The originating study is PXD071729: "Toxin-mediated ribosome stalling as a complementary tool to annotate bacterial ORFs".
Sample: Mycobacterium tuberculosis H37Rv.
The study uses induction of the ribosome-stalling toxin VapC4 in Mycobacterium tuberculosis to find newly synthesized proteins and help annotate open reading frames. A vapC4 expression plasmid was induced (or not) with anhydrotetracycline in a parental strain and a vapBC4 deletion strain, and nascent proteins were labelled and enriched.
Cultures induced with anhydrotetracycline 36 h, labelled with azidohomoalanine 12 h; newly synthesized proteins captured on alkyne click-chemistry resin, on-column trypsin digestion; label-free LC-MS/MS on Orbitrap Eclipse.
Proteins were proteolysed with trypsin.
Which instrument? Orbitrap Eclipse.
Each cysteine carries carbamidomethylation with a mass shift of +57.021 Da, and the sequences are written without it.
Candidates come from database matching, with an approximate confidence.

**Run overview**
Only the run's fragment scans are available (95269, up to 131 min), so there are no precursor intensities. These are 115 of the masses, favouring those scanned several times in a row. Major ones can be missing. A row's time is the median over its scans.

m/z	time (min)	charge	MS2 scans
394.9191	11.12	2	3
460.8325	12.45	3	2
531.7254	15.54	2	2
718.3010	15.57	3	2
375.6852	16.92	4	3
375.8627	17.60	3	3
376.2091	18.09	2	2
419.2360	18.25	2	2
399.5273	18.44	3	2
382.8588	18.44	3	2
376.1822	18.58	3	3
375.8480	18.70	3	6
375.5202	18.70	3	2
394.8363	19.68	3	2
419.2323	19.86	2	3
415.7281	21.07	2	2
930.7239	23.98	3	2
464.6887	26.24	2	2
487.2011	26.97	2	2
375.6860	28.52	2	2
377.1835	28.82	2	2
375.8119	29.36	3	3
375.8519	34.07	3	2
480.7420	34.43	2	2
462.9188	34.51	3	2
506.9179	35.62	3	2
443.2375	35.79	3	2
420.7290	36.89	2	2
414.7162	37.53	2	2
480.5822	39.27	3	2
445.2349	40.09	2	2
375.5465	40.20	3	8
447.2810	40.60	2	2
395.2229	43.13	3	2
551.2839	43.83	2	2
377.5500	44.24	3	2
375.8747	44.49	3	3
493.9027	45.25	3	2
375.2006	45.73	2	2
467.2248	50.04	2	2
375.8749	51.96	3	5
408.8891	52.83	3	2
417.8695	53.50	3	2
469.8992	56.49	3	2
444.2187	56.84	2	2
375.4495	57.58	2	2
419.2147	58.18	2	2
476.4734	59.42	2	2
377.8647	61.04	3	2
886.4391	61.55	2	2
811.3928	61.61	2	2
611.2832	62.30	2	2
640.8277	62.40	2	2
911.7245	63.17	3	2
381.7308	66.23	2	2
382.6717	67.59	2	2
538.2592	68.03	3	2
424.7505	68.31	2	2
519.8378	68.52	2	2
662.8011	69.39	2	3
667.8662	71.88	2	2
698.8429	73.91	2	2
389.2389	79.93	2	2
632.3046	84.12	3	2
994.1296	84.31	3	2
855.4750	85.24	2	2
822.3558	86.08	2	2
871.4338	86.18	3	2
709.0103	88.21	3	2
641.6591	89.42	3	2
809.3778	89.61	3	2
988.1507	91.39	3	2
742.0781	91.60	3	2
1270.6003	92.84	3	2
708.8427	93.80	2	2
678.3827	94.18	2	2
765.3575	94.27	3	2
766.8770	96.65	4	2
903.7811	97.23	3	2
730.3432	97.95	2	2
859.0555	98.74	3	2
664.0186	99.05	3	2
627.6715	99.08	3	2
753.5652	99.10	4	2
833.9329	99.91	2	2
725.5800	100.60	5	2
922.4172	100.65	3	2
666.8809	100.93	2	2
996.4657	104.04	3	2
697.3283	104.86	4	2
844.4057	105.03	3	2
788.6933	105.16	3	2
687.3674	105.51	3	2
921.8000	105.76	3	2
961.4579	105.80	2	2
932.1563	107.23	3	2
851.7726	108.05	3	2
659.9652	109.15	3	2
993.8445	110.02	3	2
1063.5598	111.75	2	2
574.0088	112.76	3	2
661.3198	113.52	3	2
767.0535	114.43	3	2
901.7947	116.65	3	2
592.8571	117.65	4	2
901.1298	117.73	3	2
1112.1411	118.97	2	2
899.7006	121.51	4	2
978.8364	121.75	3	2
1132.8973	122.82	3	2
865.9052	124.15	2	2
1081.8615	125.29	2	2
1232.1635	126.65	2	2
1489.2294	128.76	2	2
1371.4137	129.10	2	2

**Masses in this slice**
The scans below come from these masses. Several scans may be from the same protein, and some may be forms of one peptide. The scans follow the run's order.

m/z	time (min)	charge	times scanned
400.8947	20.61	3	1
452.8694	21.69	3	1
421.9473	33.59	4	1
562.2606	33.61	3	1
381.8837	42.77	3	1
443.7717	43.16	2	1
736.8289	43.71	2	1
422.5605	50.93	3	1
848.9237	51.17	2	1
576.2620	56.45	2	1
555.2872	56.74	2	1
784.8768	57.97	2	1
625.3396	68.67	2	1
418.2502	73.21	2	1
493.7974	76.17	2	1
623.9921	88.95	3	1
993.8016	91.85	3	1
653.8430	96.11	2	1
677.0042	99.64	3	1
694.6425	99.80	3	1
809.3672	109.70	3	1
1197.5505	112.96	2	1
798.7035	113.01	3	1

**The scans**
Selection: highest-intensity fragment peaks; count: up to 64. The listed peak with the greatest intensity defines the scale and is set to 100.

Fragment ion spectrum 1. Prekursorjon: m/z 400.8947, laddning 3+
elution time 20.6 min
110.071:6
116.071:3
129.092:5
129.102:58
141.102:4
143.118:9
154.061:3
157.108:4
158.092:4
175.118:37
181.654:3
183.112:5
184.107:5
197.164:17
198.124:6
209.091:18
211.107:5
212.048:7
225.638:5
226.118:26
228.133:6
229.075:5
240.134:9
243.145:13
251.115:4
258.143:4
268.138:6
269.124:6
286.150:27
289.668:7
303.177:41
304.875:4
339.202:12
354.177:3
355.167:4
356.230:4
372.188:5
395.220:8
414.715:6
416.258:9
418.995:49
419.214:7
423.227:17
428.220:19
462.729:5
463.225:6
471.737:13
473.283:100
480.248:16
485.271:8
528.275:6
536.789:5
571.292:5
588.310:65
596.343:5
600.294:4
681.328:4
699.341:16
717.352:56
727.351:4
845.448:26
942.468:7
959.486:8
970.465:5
Annotated peaks:
| m/z | ion |
|---|---|
| 175.118 | y1 |
| 303.177 | y2 |
| 416.258 | y3 |
| 473.283 | y4 |
| 588.310 | y5 |
| 717.352 | y6 |
| 845.448 | y7 |
| 423.227 | y7++ |
| 959.486 | y8 |
| 480.248 | y8++ |
| 536.789 | y9++ |
| 356.230 | b3 |
| 157.108 | y1-H2O |
| 158.092 | y1-NH3 |
| 286.150 | y2-NH3 |
| 699.341 | y6-H2O |
| 414.715 | y7-NH3++ |
| 942.468 | y8-NH3 |
| 471.737 | y8-NH3++ |
| 528.275 | y9-NH3++ |
| 339.202 | b3-NH3 |
| 596.343 | b5-NH3 |
| 395.220 | p-NH3+++ |
| 228.133 | int(IN) |
| 240.134 | int(KE-H2O) |
| 243.145 | int(NK) |
| 258.143 | int(KE) |
| 354.177 | int(NKE-H2O) |
| 372.188 | int(NKE) |
| 485.271 | int(INKE) |
Interpretation: KINKEDGIQR, confident
From: DNA gyrase subunit B (gyrB, P9WG45)

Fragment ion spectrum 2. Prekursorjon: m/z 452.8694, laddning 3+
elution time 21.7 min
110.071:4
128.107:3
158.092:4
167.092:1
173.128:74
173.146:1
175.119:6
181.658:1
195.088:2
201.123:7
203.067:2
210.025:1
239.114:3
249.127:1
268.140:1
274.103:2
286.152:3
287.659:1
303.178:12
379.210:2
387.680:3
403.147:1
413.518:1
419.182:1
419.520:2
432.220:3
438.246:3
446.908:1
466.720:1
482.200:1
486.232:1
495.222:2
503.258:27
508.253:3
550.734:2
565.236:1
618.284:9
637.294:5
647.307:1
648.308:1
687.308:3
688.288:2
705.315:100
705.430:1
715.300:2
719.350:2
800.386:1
Annotated peaks:
| m/z | ion |
|---|---|
| 175.119 | y1 |
| 379.210 | y3 |
| 508.253 | y4 |
| 637.294 | y5 |
| 387.680 | y6++ |
| 466.720 | y8++ |
| 495.222 | y9++ |
| 239.114 | b2 |
| 482.200 | b5 |
| 158.092 | y1-NH3 |
| 565.236 | b6-H2O |
| 110.071 | H immonium |
Interpretation: THEGGTHEEGFR, fairly confident
From: DNA gyrase subunit B (gyrB, P9WG45)

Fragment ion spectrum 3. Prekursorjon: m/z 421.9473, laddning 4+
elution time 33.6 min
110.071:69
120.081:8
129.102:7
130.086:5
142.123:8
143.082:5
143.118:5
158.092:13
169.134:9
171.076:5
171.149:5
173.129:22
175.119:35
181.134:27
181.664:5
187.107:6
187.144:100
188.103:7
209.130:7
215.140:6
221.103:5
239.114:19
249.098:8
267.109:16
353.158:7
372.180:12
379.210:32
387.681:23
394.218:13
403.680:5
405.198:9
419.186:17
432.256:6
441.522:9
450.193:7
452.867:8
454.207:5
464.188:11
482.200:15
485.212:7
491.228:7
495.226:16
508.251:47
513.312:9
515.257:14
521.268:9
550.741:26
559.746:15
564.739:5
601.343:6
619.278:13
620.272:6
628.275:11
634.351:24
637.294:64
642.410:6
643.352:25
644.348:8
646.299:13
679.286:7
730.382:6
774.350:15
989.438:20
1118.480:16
Compared with scan 2, this peptide measures about 328.17 Da heavier. Recurring here: scan 2's y1, y3, y4, y5, y6++ and y9++.
Annotated peaks:
| m/z | ion |
|---|---|
| 175.119 | y1 |
| 379.210 | y3 |
| 508.251 | y4 |
| 637.294 | y5 |
| 774.350 | y6 |
| 387.681 | y6++ |
| 989.438 | y9 |
| 495.226 | y9++ |
| 1118.480 | y10 |
| 559.746 | y10++ |
| 628.275 | y11++ |
| 419.186 | y11+++ |
| 452.867 | y12+++ |
| 215.140 | b2 |
| 158.092 | y1-NH3 |
| 491.228 | y4-NH3 |
| 619.278 | y5-H2O |
| 620.272 | y5-NH3 |
| 550.741 | y10-H2O++ |
| 187.144 | a2 |
| 221.103 | int(TH-H2O) |
| 239.114 | int(TH) |
| 249.098 | int(HE-H2O) |
| 267.109 | int(HE) |
| 353.158 | int(NTH) |
| 482.200 | int(NTHE) |
| 110.071 | H immonium |
| 120.081 | F immonium |
Interpretation: TINTHEGGTHEEGFR, confident
From: DNA gyrase subunit B (gyrB, P9WG45)

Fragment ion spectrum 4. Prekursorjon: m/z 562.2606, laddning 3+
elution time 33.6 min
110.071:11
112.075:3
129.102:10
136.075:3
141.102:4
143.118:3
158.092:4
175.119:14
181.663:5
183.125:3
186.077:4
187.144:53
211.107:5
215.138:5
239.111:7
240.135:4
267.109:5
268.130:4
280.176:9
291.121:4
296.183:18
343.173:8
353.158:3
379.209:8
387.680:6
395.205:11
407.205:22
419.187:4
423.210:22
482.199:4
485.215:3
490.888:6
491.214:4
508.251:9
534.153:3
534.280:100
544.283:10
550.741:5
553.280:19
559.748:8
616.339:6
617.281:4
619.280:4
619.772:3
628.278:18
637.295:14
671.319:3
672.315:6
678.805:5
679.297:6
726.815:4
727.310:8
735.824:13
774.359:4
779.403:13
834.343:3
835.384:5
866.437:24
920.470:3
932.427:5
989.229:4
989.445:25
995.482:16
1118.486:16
The same neutral mass as scan 3, at another charge and at about the same time. Recurring here: that scan's y4, y5, y6, y6++, y9, y10, y10++ and y11++.
Annotated peaks:
| m/z | ion |
|---|---|
| 175.119 | y1 |
| 379.209 | y3 |
| 508.251 | y4 |
| 637.295 | y5 |
| 774.359 | y6 |
| 387.680 | y6++ |
| 932.427 | y8 |
| 989.445 | y9 |
| 1118.486 | y10 |
| 559.748 | y10++ |
| 628.278 | y11++ |
| 678.805 | y12++ |
| 735.824 | y13++ |
| 490.888 | y13+++ |
| 215.138 | b2 |
| 158.092 | y1-NH3 |
| 619.280 | y5-H2O |
| 550.741 | y10-H2O++ |
| 619.772 | y11-NH3++ |
| 726.815 | y13-H2O++ |
| 727.310 | y13-NH3++ |
| 679.297 | b6-NH3 |
| 187.144 | a2 |
| 353.158 | int(NTH) |
| 482.199 | int(NTHE) |
| 110.071 | H immonium |
Interpretation: TINTHEGGTHEEGFR, confident
From: DNA gyrase subunit B (gyrB, P9WG45)

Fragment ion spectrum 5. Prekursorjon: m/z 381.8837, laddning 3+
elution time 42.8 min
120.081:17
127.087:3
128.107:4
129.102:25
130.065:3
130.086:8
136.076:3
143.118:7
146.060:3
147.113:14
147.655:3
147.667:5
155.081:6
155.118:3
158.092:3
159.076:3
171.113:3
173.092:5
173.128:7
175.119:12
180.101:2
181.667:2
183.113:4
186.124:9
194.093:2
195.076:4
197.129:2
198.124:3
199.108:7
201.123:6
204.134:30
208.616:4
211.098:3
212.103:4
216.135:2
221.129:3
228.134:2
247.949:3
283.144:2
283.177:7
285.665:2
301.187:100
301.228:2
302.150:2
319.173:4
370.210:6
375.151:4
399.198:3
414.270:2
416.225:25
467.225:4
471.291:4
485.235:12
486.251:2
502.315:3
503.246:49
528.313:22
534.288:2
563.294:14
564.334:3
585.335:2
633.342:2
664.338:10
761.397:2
Annotated peaks:
| m/z | ion |
|---|---|
| 147.113 | y1 |
| 204.134 | y2 |
| 301.187 | y3 |
| 414.270 | y4 |
| 471.291 | y5 |
| 528.313 | y6 |
| 216.135 | b2 |
| 503.246 | b5 |
| 129.102 | y1-H2O |
| 130.086 | y1-NH3 |
| 186.124 | y2-H2O |
| 283.177 | y3-H2O |
| 198.124 | b2-H2O |
| 199.108 | b2-NH3 |
| 370.210 | b4-H2O |
| 485.235 | b5-H2O |
| 127.087 | int(PG-CO) |
| 143.118 | int(IG-CO) |
| 155.081 | int(PG) |
| 159.076 | int(SA) |
| 171.113 | int(IG) |
| 173.092 | int(AT) |
| 228.134 | int(IGG) |
| 375.151 | int(SATD) |
Interpretation: KSATDIGGLPGK, tentative / KSATDLGGLPGK, tentative
From: DNA gyrase subunit B (gyrB, P9WG45)

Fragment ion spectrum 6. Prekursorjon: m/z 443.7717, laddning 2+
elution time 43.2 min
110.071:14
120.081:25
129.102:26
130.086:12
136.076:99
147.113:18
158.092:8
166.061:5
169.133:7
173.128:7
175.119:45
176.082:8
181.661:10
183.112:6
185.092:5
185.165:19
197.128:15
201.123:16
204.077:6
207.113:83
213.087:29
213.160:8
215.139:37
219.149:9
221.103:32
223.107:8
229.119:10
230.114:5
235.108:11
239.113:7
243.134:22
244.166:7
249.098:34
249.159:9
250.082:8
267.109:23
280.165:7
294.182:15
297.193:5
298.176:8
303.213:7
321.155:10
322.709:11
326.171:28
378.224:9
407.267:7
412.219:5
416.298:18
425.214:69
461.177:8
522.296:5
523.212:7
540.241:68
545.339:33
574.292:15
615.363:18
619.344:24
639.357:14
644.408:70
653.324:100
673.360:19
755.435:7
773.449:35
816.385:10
Annotated peaks:
| m/z | ion |
|---|---|
| 175.119 | y1 |
| 303.213 | y2 |
| 416.298 | y3 |
| 545.339 | y4 |
| 644.408 | y5 |
| 322.709 | y5++ |
| 773.449 | y6 |
| 243.134 | b2 |
| 158.092 | y1-NH3 |
| 755.435 | y6-H2O |
| 378.224 | y6-H2O++ |
| 215.139 | a2 |
Interpretation: LEVEIKR, confident
From: DNA gyrase subunit B (gyrB, P9WG45)
Probable second peptide in the scan: AYIDSYR (2+), giving b2 235.108, y3 425.214, y4 540.241, y5 653.324, y6 816.385

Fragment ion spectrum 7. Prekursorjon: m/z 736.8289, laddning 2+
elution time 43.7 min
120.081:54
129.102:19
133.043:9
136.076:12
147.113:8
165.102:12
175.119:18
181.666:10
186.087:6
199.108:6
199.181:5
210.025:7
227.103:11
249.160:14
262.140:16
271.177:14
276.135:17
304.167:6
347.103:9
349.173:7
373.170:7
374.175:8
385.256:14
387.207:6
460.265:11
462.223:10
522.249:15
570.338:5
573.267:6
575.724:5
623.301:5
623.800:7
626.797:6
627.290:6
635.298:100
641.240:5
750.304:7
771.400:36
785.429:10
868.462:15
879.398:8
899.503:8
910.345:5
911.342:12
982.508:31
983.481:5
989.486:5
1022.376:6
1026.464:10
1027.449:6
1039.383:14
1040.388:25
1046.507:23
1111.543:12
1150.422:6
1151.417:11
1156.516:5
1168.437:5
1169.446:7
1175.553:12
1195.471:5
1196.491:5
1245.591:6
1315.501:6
Annotated peaks:
| m/z | ion |
|---|---|
| 175.119 | y1 |
| 304.167 | y2 |
| 460.265 | y3 |
| 522.249 | y8++ |
| 635.298 | y10++ |
| 879.398 | y7-NH3 |
| 1026.464 | y8-NH3 |
| 374.175 | int(PEF) |
| 120.081 | F immonium |
| 136.076 | Y immonium |
Interpretation: SDPEFAYSDRER selected as M+1, leaning
From: DNA gyrase subunit B (gyrB, P9WG45), if the peptide is right

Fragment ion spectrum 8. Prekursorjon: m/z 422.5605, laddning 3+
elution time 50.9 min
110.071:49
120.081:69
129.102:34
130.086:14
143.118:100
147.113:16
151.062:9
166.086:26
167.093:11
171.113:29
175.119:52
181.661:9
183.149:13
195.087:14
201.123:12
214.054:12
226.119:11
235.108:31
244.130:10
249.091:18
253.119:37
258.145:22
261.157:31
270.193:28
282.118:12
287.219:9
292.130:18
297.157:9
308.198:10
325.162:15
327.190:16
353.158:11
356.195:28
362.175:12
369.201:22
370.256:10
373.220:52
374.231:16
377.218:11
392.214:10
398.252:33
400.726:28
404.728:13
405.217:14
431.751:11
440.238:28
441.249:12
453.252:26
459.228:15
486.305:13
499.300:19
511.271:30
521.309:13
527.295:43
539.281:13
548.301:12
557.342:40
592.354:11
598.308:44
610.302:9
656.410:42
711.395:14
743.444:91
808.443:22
Annotated peaks:
| m/z | ion |
|---|---|
| 147.113 | y1 |
| 261.157 | y2 |
| 521.309 | y4 |
| 270.193 | b2 |
| 398.252 | b3 |
| 527.295 | b4 |
| 129.102 | y1-H2O |
| 130.086 | y1-NH3 |
| 244.130 | y2-NH3 |
| 370.256 | a3 |
| 499.300 | a4 |
| 120.081 | F immonium |
Interpretation: RLQEM(ox)AFLNK, confident
From: DNA gyrase subunit B (gyrB, P9WG45)
Probable second peptide in the scan: TM(ox)IPPLSAAGHR (3+), giving y1 175.119, b2 249.091, b3 362.175, y3 369.201, y4 440.238, b4 459.228, y5 511.271, y6 598.308, y7 711.395, y8 808.443

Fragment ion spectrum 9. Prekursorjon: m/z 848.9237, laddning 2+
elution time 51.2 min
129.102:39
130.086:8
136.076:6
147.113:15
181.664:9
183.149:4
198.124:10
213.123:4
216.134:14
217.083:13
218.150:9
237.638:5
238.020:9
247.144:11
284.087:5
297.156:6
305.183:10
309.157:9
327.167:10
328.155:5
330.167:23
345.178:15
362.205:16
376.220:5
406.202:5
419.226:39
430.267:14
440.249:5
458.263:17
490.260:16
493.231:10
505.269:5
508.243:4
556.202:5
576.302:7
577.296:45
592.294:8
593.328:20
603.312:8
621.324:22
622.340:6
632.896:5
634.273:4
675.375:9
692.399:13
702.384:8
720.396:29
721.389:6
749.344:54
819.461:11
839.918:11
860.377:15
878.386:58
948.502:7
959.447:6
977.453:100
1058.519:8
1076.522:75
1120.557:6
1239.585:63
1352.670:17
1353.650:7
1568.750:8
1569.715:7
Annotated peaks:
| m/z | ion |
|---|---|
| 147.113 | y1 |
| 218.150 | y2 |
| 305.183 | y3 |
| 362.205 | y4 |
| 419.226 | y5 |
| 490.260 | y6 |
| 577.296 | y7 |
| 749.344 | y9 |
| 878.386 | y10 |
| 977.453 | y11 |
| 1076.522 | y12 |
| 1239.585 | y13 |
| 1352.670 | y14 |
| 1568.750 | y16 |
| 216.134 | b2 |
| 345.178 | b3 |
| 458.263 | b4 |
| 621.324 | b5 |
| 720.396 | b6 |
| 819.461 | b7 |
| 948.502 | b8 |
| 1120.557 | b10 |
| 129.102 | y1-H2O |
| 130.086 | y1-NH3 |
| 860.377 | y10-H2O |
| 959.447 | y11-H2O |
| 1058.519 | y12-H2O |
| 198.124 | b2-H2O |
| 327.167 | b3-H2O |
| 328.155 | b3-NH3 |
| 440.249 | b4-H2O |
| 603.312 | b5-H2O |
| 702.384 | b6-H2O |
| 430.267 | a4 |
| 593.328 | a5 |
| 692.399 | a6 |
| 839.918 | p-H2O++ |
| 217.083 | int(SE) |
| 330.167 | int(SEL) |
| 493.231 | int(SELY) |
| 505.269 | int(ELYV) |
| 136.076 | Y immonium |
Interpretation: KSELYVVEGDSAGGSAK, confident
From: DNA gyrase subunit B (gyrB, P9WG45)

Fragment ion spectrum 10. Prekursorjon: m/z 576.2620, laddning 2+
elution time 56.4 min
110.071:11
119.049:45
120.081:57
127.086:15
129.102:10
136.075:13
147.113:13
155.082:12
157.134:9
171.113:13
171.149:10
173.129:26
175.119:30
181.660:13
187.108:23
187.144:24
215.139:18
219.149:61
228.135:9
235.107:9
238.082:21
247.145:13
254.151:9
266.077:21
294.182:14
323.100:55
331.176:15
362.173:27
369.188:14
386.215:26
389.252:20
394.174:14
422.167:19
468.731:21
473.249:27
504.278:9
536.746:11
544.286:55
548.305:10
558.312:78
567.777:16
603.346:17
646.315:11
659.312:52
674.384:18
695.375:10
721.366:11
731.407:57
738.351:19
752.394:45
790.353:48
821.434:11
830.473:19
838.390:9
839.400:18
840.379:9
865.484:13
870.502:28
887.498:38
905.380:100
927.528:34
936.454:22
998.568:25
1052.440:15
Annotated peaks:
| m/z | ion |
|---|---|
| 175.119 | y1 |
| 386.215 | y4 |
| 473.249 | y5 |
| 544.286 | y6 |
| 659.312 | y7 |
| 790.353 | y8 |
| 905.380 | y9 |
| 1052.440 | y10 |
| 247.145 | b2 |
| 362.173 | b3 |
| 369.188 | y4-NH3 |
| 219.149 | a2 |
| 120.081 | F immonium |
Interpretation: VFDMDASPGGR, confident
From: Type II toxin-antitoxin system VapB family antitoxin (Rv2375, O05823)

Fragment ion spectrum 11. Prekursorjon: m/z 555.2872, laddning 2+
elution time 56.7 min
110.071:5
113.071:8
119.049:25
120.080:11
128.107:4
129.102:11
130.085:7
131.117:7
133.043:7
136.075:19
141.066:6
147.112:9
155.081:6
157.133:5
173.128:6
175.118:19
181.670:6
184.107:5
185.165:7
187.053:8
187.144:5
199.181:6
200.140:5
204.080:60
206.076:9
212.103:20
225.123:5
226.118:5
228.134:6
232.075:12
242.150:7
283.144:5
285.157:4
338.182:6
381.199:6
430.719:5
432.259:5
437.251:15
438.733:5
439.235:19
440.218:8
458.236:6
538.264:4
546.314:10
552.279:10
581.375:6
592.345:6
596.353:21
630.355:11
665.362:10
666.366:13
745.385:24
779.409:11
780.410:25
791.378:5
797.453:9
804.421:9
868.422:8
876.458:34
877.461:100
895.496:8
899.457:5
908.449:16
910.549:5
Annotated peaks:
| m/z | ion |
|---|---|
| 147.112 | y1 |
| 592.345 | y5 |
| 868.422 | y7 |
| 242.150 | b2 |
| 129.102 | y1-H2O |
| 130.085 | y1-NH3 |
| 804.421 | y7-CH4SO |
| 225.123 | b2-NH3 |
| 899.457 | b8-CH4SO |
| 120.080 | F immonium |
Interpretation: LQEM(ox)AFLNK, fairly confident
From: DNA gyrase subunit B (gyrB, P9WG45)
Probable second peptide in the scan: CAPNIDVYR (2+), giving y1 175.118, b2 232.075, y2 338.182, y3 437.251, y4 552.279, y5 665.362, y6 779.409, y7 876.458

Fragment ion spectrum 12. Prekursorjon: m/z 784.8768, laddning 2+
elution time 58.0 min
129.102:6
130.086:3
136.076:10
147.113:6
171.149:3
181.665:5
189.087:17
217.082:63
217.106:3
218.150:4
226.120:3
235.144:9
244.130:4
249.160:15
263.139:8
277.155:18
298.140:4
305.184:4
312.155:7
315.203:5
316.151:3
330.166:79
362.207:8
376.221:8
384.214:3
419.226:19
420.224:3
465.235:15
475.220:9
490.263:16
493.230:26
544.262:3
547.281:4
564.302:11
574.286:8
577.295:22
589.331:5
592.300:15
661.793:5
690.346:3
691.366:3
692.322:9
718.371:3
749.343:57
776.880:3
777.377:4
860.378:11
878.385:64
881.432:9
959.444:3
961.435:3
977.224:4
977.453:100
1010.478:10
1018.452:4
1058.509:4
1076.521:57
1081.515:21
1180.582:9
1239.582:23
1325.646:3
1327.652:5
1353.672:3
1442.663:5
Compared with scan 9, the neutral mass is about 128.09 Da lighter. Recurring here: that scan's y5, y6, y7, y9, y10, y11, y12 and y13. Shifted by that mass: that scan's b3 to 217.082 (b2 here), b4 to 330.166 (b3 here), b5 to 493.230 (b4 here), b6 to 592.300 (b5 here), b7 to 691.366 (b6 here).
Annotated peaks:
| m/z | ion |
|---|---|
| 147.113 | y1 |
| 218.150 | y2 |
| 305.184 | y3 |
| 362.207 | y4 |
| 419.226 | y5 |
| 490.263 | y6 |
| 577.295 | y7 |
| 692.322 | y8 |
| 749.343 | y9 |
| 878.385 | y10 |
| 977.453 | y11 |
| 1076.521 | y12 |
| 1239.582 | y13 |
| 217.082 | b2 |
| 330.166 | b3 |
| 493.230 | b4 |
| 592.300 | b5 |
| 691.366 | b6 |
| 129.102 | y1-H2O |
| 130.086 | y1-NH3 |
| 860.378 | y10-H2O |
| 959.444 | y11-H2O |
| 1058.509 | y12-H2O |
| 312.155 | b3-H2O |
| 475.220 | b4-H2O |
| 574.286 | b5-H2O |
| 189.087 | a2 |
| 465.235 | a4 |
| 564.302 | a5 |
| 235.144 | int(YV-CO) |
| 249.160 | int(LY-CO) |
| 263.139 | int(YV) |
| 277.155 | int(LY) |
| 376.221 | int(LYV) |
| 136.076 | Y immonium |
Interpretation: SELYVVEGDSAGGSAK, confident
From: DNA gyrase subunit B (gyrB, P9WG45)

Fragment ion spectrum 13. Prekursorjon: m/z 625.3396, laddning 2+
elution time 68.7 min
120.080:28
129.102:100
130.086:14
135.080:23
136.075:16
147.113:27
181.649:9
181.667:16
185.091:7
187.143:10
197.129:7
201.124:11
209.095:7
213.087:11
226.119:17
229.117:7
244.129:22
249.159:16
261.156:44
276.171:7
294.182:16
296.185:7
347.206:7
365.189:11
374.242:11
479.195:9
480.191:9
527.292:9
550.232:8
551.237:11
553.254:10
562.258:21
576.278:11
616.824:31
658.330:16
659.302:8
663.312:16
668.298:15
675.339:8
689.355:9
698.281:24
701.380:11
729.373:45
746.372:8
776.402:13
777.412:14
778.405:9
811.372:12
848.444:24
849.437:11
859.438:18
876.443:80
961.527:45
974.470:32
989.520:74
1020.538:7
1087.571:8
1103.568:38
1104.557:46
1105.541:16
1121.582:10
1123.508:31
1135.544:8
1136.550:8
Compared with scan 8, this peptide measures about 16.00 Da lighter. The peaks in common include scan 8's b4, y1 and y2.
Annotated peaks:
| m/z | ion |
|---|---|
| 147.113 | y1 |
| 261.156 | y2 |
| 374.242 | y3 |
| 527.292 | b4 |
| 658.330 | b5 |
| 729.373 | b6 |
| 365.189 | b6++ |
| 876.443 | b7 |
| 989.520 | b8 |
| 1103.568 | b9 |
| 129.102 | y1-H2O |
| 130.086 | y1-NH3 |
| 244.129 | y2-NH3 |
| 701.380 | a6 |
| 848.444 | a7 |
| 961.527 | a8 |
| 616.824 | p-NH3++ |
| 120.080 | F immonium |
Interpretation: RLQEMAFLNK, confident
From: DNA gyrase subunit B (gyrB, P9WG45)
Probable second peptide in the scan: LDGSVLLAGCDK (2+), giving b2 229.117, y4 479.195, y5 550.232, y6 663.312, y7 776.402

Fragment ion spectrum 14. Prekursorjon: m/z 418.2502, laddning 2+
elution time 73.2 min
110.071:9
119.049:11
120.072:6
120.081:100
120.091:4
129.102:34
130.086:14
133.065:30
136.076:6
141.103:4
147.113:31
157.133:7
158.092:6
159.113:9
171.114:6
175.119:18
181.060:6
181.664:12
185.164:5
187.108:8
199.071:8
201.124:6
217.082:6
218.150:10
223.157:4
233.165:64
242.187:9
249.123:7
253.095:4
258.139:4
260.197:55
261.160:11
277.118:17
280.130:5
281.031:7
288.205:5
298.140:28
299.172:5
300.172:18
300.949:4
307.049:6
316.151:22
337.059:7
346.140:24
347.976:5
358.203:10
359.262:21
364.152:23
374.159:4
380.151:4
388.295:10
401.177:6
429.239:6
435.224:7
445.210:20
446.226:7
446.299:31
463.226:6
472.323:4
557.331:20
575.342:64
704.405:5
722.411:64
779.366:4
Annotated peaks:
| m/z | ion |
|---|---|
| 147.113 | y1 |
| 260.197 | y2 |
| 359.262 | y3 |
| 446.299 | y4 |
| 575.342 | y5 |
| 722.411 | y6 |
| 261.160 | b2 |
| 129.102 | y1-H2O |
| 130.086 | y1-NH3 |
| 242.187 | y2-H2O |
| 557.331 | y5-H2O |
| 704.405 | y6-H2O |
| 233.165 | a2 |
| 159.113 | int(SV-CO) |
| 187.108 | int(SV) |
| 199.071 | int(ES-H2O) |
| 217.082 | int(ES) |
| 249.123 | int(FE-CO) |
| 277.118 | int(FE) |
| 298.140 | int(ESV-H2O) |
| 316.151 | int(ESV) |
| 346.140 | int(FES-H2O) |
| 364.152 | int(FES) |
| 120.081 | F immonium |
Interpretation: LFESVLK, confident
From: 3 beta-hydroxysteroid dehydrogenase/Delta 5-->4-isomerase (Rv1106c, P9WQP7)

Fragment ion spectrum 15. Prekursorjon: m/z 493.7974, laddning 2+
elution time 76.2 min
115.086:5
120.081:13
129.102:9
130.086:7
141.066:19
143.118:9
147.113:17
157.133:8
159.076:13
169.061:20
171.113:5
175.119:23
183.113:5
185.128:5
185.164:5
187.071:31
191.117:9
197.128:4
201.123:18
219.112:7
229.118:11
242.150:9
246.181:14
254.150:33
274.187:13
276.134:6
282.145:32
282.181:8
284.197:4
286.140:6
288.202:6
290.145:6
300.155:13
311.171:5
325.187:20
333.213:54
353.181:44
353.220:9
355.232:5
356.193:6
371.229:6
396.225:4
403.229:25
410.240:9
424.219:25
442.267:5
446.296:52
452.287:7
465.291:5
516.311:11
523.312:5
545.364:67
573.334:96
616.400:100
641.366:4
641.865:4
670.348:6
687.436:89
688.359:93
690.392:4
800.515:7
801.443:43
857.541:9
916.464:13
Annotated peaks:
| m/z | ion |
|---|---|
| 147.113 | y1 |
| 246.181 | y2 |
| 333.213 | y3 |
| 446.296 | y4 |
| 545.364 | y5 |
| 616.400 | y6 |
| 687.436 | y7 |
| 800.515 | y8 |
| 857.541 | y9 |
| 187.071 | b2 |
| 300.155 | b3 |
| 129.102 | y1-H2O |
| 130.086 | y1-NH3 |
| 169.061 | b2-H2O |
| 282.145 | b3-H2O |
| 353.181 | b4-H2O |
| 424.219 | b5-H2O |
| 159.076 | a2 |
| 143.118 | int(GL-CO) |
| 157.133 | int(LA-CO) |
| 171.113 | int(GL) |
| 183.113 | int(IS-H2O) |
| 185.128 | int(LA) |
| 201.123 | int(IS) |
| 242.150 | int(GLA) |
| 284.197 | int(AVI) |
| 355.232 | int(LAAV) |
| 371.229 | int(AVIS) |
Interpretation: EGLAAVISVK, confident
From: DNA gyrase subunit B (gyrB, P9WG45)
Probable second peptide in the scan: ADLDGLLDR (2+), giving y1 175.119, y2 290.145, y3 403.229, y4 516.311, y5 573.334, y6 688.359, y7 801.443

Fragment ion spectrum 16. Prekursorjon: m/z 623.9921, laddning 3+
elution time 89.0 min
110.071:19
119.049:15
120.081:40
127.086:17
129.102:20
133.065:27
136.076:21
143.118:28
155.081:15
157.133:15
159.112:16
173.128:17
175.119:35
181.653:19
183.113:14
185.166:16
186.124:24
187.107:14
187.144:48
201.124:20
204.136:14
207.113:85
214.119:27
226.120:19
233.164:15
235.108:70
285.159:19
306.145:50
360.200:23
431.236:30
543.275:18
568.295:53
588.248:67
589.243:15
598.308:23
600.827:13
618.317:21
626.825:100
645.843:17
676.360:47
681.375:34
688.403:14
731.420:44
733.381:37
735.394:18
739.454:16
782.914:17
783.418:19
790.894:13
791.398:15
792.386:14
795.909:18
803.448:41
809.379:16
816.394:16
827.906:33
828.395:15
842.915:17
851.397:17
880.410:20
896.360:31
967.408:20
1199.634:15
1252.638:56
Annotated peaks:
| m/z | ion |
|---|---|
| 175.119 | y1 |
| 360.200 | y3 |
| 431.236 | y4 |
| 568.295 | y5 |
| 681.375 | y6 |
| 598.308 | y11++ |
| 1252.638 | y12 |
| 626.825 | y12++ |
| 676.360 | y13++ |
| 733.381 | y14++ |
| 782.914 | y15++ |
| 235.108 | b2 |
| 306.145 | b3 |
| 618.317 | b6 |
| 816.394 | b9-NH3 |
| 207.113 | a2 |
| 186.124 | int(VN-CO) |
| 214.119 | int(VN) |
| 110.071 | H immonium |
| 120.081 | F immonium |
| 783.418 | y15++ 13C |
Interpretation: SFAVNVGGTENLLHAGQR, confident
From: 3 beta-hydroxysteroid dehydrogenase/Delta 5-->4-isomerase (Rv1106c, P9WQP7)

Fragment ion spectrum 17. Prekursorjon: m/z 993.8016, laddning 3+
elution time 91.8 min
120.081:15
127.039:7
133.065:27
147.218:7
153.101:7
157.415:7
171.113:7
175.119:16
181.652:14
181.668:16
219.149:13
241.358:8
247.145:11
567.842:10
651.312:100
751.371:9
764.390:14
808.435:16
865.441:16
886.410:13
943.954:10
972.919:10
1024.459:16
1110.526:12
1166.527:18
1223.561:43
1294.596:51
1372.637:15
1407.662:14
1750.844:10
Annotated peaks:
| m/z | ion |
|---|---|
| 175.119 | y1 |
| 651.312 | y5 |
| 764.390 | y6 |
| 865.441 | y7 |
| 1166.527 | y10 |
| 1223.561 | y11 |
| 1294.596 | y12 |
| 1407.662 | y13 |
| 247.145 | b2 |
| 886.410 | b8 |
| 219.149 | a2 |
| 120.081 | F immonium |
Interpretation: FVYTSSNSVVMGGQNIAGGDETLPYTDR selected as M+1, fairly confident
From: 3 beta-hydroxysteroid dehydrogenase/Delta 5-->4-isomerase (Rv1106c, P9WQP7)

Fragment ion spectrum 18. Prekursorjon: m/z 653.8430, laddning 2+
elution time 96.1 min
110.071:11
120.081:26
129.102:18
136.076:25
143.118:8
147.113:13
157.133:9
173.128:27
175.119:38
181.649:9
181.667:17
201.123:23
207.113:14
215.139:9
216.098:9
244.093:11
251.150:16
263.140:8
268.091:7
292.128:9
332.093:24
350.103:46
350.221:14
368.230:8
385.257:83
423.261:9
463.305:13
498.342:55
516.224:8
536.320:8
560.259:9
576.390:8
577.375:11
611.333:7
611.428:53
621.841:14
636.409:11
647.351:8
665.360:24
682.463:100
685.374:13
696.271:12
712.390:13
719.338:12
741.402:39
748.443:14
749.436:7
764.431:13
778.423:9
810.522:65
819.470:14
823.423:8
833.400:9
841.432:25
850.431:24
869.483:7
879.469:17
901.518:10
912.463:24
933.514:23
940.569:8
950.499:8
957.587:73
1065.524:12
Annotated peaks:
| m/z | ion |
|---|---|
| 175.119 | y1 |
| 385.257 | y3 |
| 498.342 | y4 |
| 611.428 | y5 |
| 682.463 | y6 |
| 810.522 | y7 |
| 957.587 | y8 |
| 350.103 | b3 |
| 696.271 | b6 |
| 368.230 | y3-NH3 |
| 940.569 | y8-NH3 |
| 332.093 | b3-H2O |
| 120.081 | F immonium |
Interpretation: DSM(ox)FQAILPLR, confident
From: DNA gyrase subunit B (gyrB, P9WG45)

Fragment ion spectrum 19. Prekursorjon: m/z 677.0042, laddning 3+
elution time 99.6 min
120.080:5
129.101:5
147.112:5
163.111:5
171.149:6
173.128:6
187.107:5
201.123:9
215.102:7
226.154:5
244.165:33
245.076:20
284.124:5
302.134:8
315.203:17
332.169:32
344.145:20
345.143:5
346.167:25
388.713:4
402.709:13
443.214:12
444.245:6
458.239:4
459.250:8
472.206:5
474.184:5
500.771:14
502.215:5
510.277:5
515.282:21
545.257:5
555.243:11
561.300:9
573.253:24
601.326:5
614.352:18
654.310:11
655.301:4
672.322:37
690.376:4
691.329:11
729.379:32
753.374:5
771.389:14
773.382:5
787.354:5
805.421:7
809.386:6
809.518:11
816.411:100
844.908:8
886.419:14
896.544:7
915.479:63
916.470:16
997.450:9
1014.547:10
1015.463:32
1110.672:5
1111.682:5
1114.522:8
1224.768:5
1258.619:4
Annotated peaks:
| m/z | ion |
|---|---|
| 147.112 | y1 |
| 244.165 | y2 |
| 315.203 | y3 |
| 444.245 | y4 |
| 515.282 | y5 |
| 614.352 | y6 |
| 729.379 | y7 |
| 816.411 | y8 |
| 915.479 | y9 |
| 458.239 | y9++ |
| 1014.547 | y10 |
| 1258.619 | y12 |
| 201.123 | b2 |
| 573.253 | b5 |
| 672.322 | b6 |
| 771.389 | b7 |
| 886.419 | b8 |
| 1015.463 | b9 |
| 1114.522 | b10 |
| 129.101 | y1-H2O |
| 226.154 | y2-H2O |
| 555.243 | b5-H2O |
| 654.310 | b6-H2O |
| 655.301 | b6-NH3 |
| 753.374 | b7-H2O |
| 997.450 | b9-H2O |
| 173.128 | a2 |
| 545.257 | a5 |
| 187.107 | int(VS) |
| 215.102 | int(VD) |
| 245.076 | int(DE) |
| 284.124 | int(VSD-H2O) |
| 302.134 | int(VSD) |
| 344.145 | int(DEV) |
| 345.143 | int(TQD) |
| 443.214 | int(DEVV) |
| 472.206 | int(QDEV) |
| 474.184 | int(TQDE) |
Interpretation: VTQDEVVDEVVSDVAEAPK, confident
From: DNA gyrase subunit B (gyrB, P9WG45)
Probable second peptide in the scan: GRENPHILTLSPPILLEK (3+), giving b6 691.329, y7 809.518, y8 896.544, y10 1110.672

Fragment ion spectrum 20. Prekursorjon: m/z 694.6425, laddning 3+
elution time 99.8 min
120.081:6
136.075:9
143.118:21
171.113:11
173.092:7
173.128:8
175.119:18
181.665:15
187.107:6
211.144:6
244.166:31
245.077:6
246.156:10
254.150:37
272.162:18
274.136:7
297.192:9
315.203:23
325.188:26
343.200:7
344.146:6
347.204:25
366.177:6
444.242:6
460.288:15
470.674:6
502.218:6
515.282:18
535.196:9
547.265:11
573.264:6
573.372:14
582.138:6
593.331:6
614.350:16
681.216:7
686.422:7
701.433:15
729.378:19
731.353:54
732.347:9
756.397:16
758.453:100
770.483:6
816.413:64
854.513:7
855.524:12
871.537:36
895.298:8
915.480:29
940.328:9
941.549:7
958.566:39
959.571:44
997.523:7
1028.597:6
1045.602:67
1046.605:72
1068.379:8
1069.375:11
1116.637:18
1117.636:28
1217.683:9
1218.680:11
Compared with scan 19, the neutral mass is about 52.91 Da heavier. Shared peaks include that scan's y2, y3, y4, y5, y6, y7, y8 and y9. Moved by the same mass: scan 19's b9 to 1068.379.
Annotated peaks:
| m/z | ion |
|---|---|
| 244.166 | y2 |
| 315.203 | y3 |
| 444.242 | y4 |
| 515.282 | y5 |
| 614.350 | y6 |
| 729.378 | y7 |
| 816.413 | y8 |
| 915.480 | y9 |
| 1068.379 | b9 |
| 297.192 | y3-H2O |
| 997.523 | y10-NH3 |
| 173.128 | a2 |
Interpretation: VTQDEVVDEVVSDVAEAPK with an iron(III) ion in place of three protons (+52.911 Da) (unlocalised), fairly confident
From: DNA gyrase subunit B (gyrB, P9WG45)

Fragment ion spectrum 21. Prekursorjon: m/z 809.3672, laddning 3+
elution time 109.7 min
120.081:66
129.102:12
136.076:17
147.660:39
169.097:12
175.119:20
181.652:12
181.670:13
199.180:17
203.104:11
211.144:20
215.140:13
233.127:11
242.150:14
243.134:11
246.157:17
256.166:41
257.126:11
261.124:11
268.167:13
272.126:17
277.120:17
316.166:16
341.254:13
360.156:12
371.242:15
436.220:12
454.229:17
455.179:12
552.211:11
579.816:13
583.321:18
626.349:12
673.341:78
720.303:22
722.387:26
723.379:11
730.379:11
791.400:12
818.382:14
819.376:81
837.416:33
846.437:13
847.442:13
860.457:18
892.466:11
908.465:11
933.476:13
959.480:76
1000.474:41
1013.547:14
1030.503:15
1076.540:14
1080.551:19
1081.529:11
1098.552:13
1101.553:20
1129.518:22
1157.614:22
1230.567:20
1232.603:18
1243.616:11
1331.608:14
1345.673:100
Annotated peaks:
| m/z | ion |
|---|---|
| 175.119 | y1 |
| 246.157 | y2 |
| 722.387 | y6 |
| 837.416 | y7 |
| 1000.474 | y8 |
| 1129.518 | y9 |
| 1230.567 | y10 |
| 1331.608 | y11 |
| 552.211 | b4 |
| 720.303 | b6 |
| 819.376 | b7 |
| 268.167 | int(PAV) |
| 120.081 | F immonium |
| 136.076 | Y immonium |
Interpretation: FW(diox)ADPAVFETTEYDFETVAR, fairly confident
From: DNA gyrase subunit B (gyrB, P9WG45)

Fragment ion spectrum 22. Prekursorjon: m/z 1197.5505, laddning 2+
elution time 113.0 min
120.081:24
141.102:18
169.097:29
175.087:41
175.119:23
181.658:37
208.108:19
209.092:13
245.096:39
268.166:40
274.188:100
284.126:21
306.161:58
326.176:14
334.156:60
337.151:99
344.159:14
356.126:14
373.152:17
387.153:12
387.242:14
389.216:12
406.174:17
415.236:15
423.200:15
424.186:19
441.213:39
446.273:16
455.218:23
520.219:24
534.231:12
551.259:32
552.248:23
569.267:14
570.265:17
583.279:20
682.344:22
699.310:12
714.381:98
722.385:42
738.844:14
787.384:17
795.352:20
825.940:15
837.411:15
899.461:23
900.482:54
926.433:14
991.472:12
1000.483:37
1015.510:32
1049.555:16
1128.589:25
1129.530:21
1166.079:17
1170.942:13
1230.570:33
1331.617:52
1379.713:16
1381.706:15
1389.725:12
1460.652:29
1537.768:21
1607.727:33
Relative to scan 21, the neutral mass is about 31.99 Da lighter. Shared peaks include scan 21's y1, y6, y7, y8, y9, y10 and y11. Shifted by that mass: scan 21's b4 to 520.219, b7 to 787.384.
Annotated peaks:
| m/z | ion |
|---|---|
| 175.119 | y1 |
| 446.273 | y4 |
| 722.385 | y6 |
| 837.411 | y7 |
| 1000.483 | y8 |
| 1129.530 | y9 |
| 1230.570 | y10 |
| 1331.617 | y11 |
| 1460.652 | y12 |
| 1607.727 | y13 |
| 334.156 | b2 |
| 520.219 | b4 |
| 787.384 | b7 |
| 795.352 | y13-H2O++ |
| 306.161 | a2 |
| 268.166 | int(PAV) |
| 284.126 | int(ADP) |
| 373.152 | int(WAD) |
| 415.236 | int(PAVF) |
| 120.081 | F immonium |
Interpretation: FWADPAVFETTEYDFETVAR, confident
From: DNA gyrase subunit B (gyrB, P9WG45)
Probable second peptide in the scan: QPQSQPM(ox)PVEEQVVSIFLGTGGHLDSVPVEDVR (3+), giving y2 274.188, y3 389.216, b4 441.213, b5 569.267, y6 714.381, y8 900.482, y9 1015.510, y10 1128.589, y15 1537.768

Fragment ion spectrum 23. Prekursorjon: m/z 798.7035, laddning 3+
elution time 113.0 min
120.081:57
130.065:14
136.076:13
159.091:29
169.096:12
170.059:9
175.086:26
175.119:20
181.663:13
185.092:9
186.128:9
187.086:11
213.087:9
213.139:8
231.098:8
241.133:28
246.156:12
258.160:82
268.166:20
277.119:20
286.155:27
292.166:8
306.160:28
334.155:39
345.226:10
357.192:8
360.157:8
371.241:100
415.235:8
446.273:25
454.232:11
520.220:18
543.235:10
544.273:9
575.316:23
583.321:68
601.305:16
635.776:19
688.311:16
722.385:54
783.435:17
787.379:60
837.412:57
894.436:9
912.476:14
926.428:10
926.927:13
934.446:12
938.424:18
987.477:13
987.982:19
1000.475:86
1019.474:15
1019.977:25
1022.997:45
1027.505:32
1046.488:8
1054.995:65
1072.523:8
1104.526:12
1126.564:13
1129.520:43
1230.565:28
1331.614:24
Same neutral mass as scan 22, in a different charge state and at about the same time. Shared peaks include scan 22's y1, y4, y6, y7, y8, y9, y10 and y11.
Annotated peaks:
| m/z | ion |
|---|---|
| 175.119 | y1 |
| 246.156 | y2 |
| 345.226 | y3 |
| 446.273 | y4 |
| 575.316 | y5 |
| 722.385 | y6 |
| 837.412 | y7 |
| 1000.475 | y8 |
| 1129.520 | y9 |
| 1230.565 | y10 |
| 1331.614 | y11 |
| 334.155 | b2 |
| 520.220 | b4 |
| 688.311 | b6 |
| 787.379 | b7 |
| 934.446 | b8 |
| 306.160 | a2 |
| 169.096 | int(PA) |
| 185.092 | int(DP-CO) |
| 213.087 | int(DP) |
| 231.098 | int(ET) |
| 268.166 | int(PAV) |
| 277.119 | int(FE) |
| 415.235 | int(PAVF) |
| 120.081 | F immonium |
| 136.076 | Y immonium |
| 159.091 | W immonium |
Interpretation: FWADPAVFETTEYDFETVAR, confident
From: DNA gyrase subunit B (gyrB, P9WG45)

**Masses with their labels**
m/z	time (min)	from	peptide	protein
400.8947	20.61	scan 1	KINKEDGIQR	gyrB
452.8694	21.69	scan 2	THEGGTHEEGFR	gyrB
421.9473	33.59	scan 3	TINTHEGGTHEEGFR	gyrB
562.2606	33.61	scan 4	TINTHEGGTHEEGFR	gyrB
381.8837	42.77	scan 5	KSATDIGGLPGK (I or L uncertain)	gyrB
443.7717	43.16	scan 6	LEVEIKR	gyrB
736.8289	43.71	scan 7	SDPEFAYSDRER selected as M+1 (uncertain)	gyrB, if the peptide is right
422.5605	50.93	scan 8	RLQEM(ox)AFLNK	gyrB
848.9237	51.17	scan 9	KSELYVVEGDSAGGSAK	gyrB
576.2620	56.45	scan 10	VFDMDASPGGR	Type II toxin-antitoxin system VapB family antitoxin (O05823)
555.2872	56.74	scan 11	LQEM(ox)AFLNK	gyrB
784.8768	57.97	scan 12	SELYVVEGDSAGGSAK	gyrB
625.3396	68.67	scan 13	RLQEMAFLNK	gyrB
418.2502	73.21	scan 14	LFESVLK	Rv1106c
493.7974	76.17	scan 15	EGLAAVISVK	gyrB
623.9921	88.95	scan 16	SFAVNVGGTENLLHAGQR	Rv1106c
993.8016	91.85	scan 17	FVYTSSNSVVMGGQNIAGGDETLPYTDR selected as M+1	Rv1106c
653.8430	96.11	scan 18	DSM(ox)FQAILPLR	gyrB
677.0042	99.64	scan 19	VTQDEVVDEVVSDVAEAPK	gyrB
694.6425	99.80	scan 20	VTQDEVVDEVVSDVAEAPK with an iron(III) ion in place of three protons (+52.911 Da) (unlocalised)	gyrB
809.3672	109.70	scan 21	FW(diox)ADPAVFETTEYDFETVAR	gyrB
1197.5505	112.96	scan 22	FWADPAVFETTEYDFETVAR	gyrB
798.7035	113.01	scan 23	FWADPAVFETTEYDFETVAR	gyrB

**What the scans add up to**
- Scans 1, 2, 3, 4, 5, 6, 8, 9, 11, 12, 13, 15, 18, 19, 20, 21, 22 and 23: 13 peptides of DNA gyrase subunit B (gyrB, P9WG45). These scans cover residues 135-141, 173-202, 213-231, 307-321, 352-361, 430-441, 452-468, 472-482 and 600-609 of its 675 residues. Scan 7 may belong here too.
- Scans 14, 16 and 17: 3 peptides of 3 beta-hydroxysteroid dehydrogenase/Delta 5-->4-isomerase (Rv1106c, P9WQP7). These scans cover residues 103-120, 126-153 and 200-206 of its 370 residues.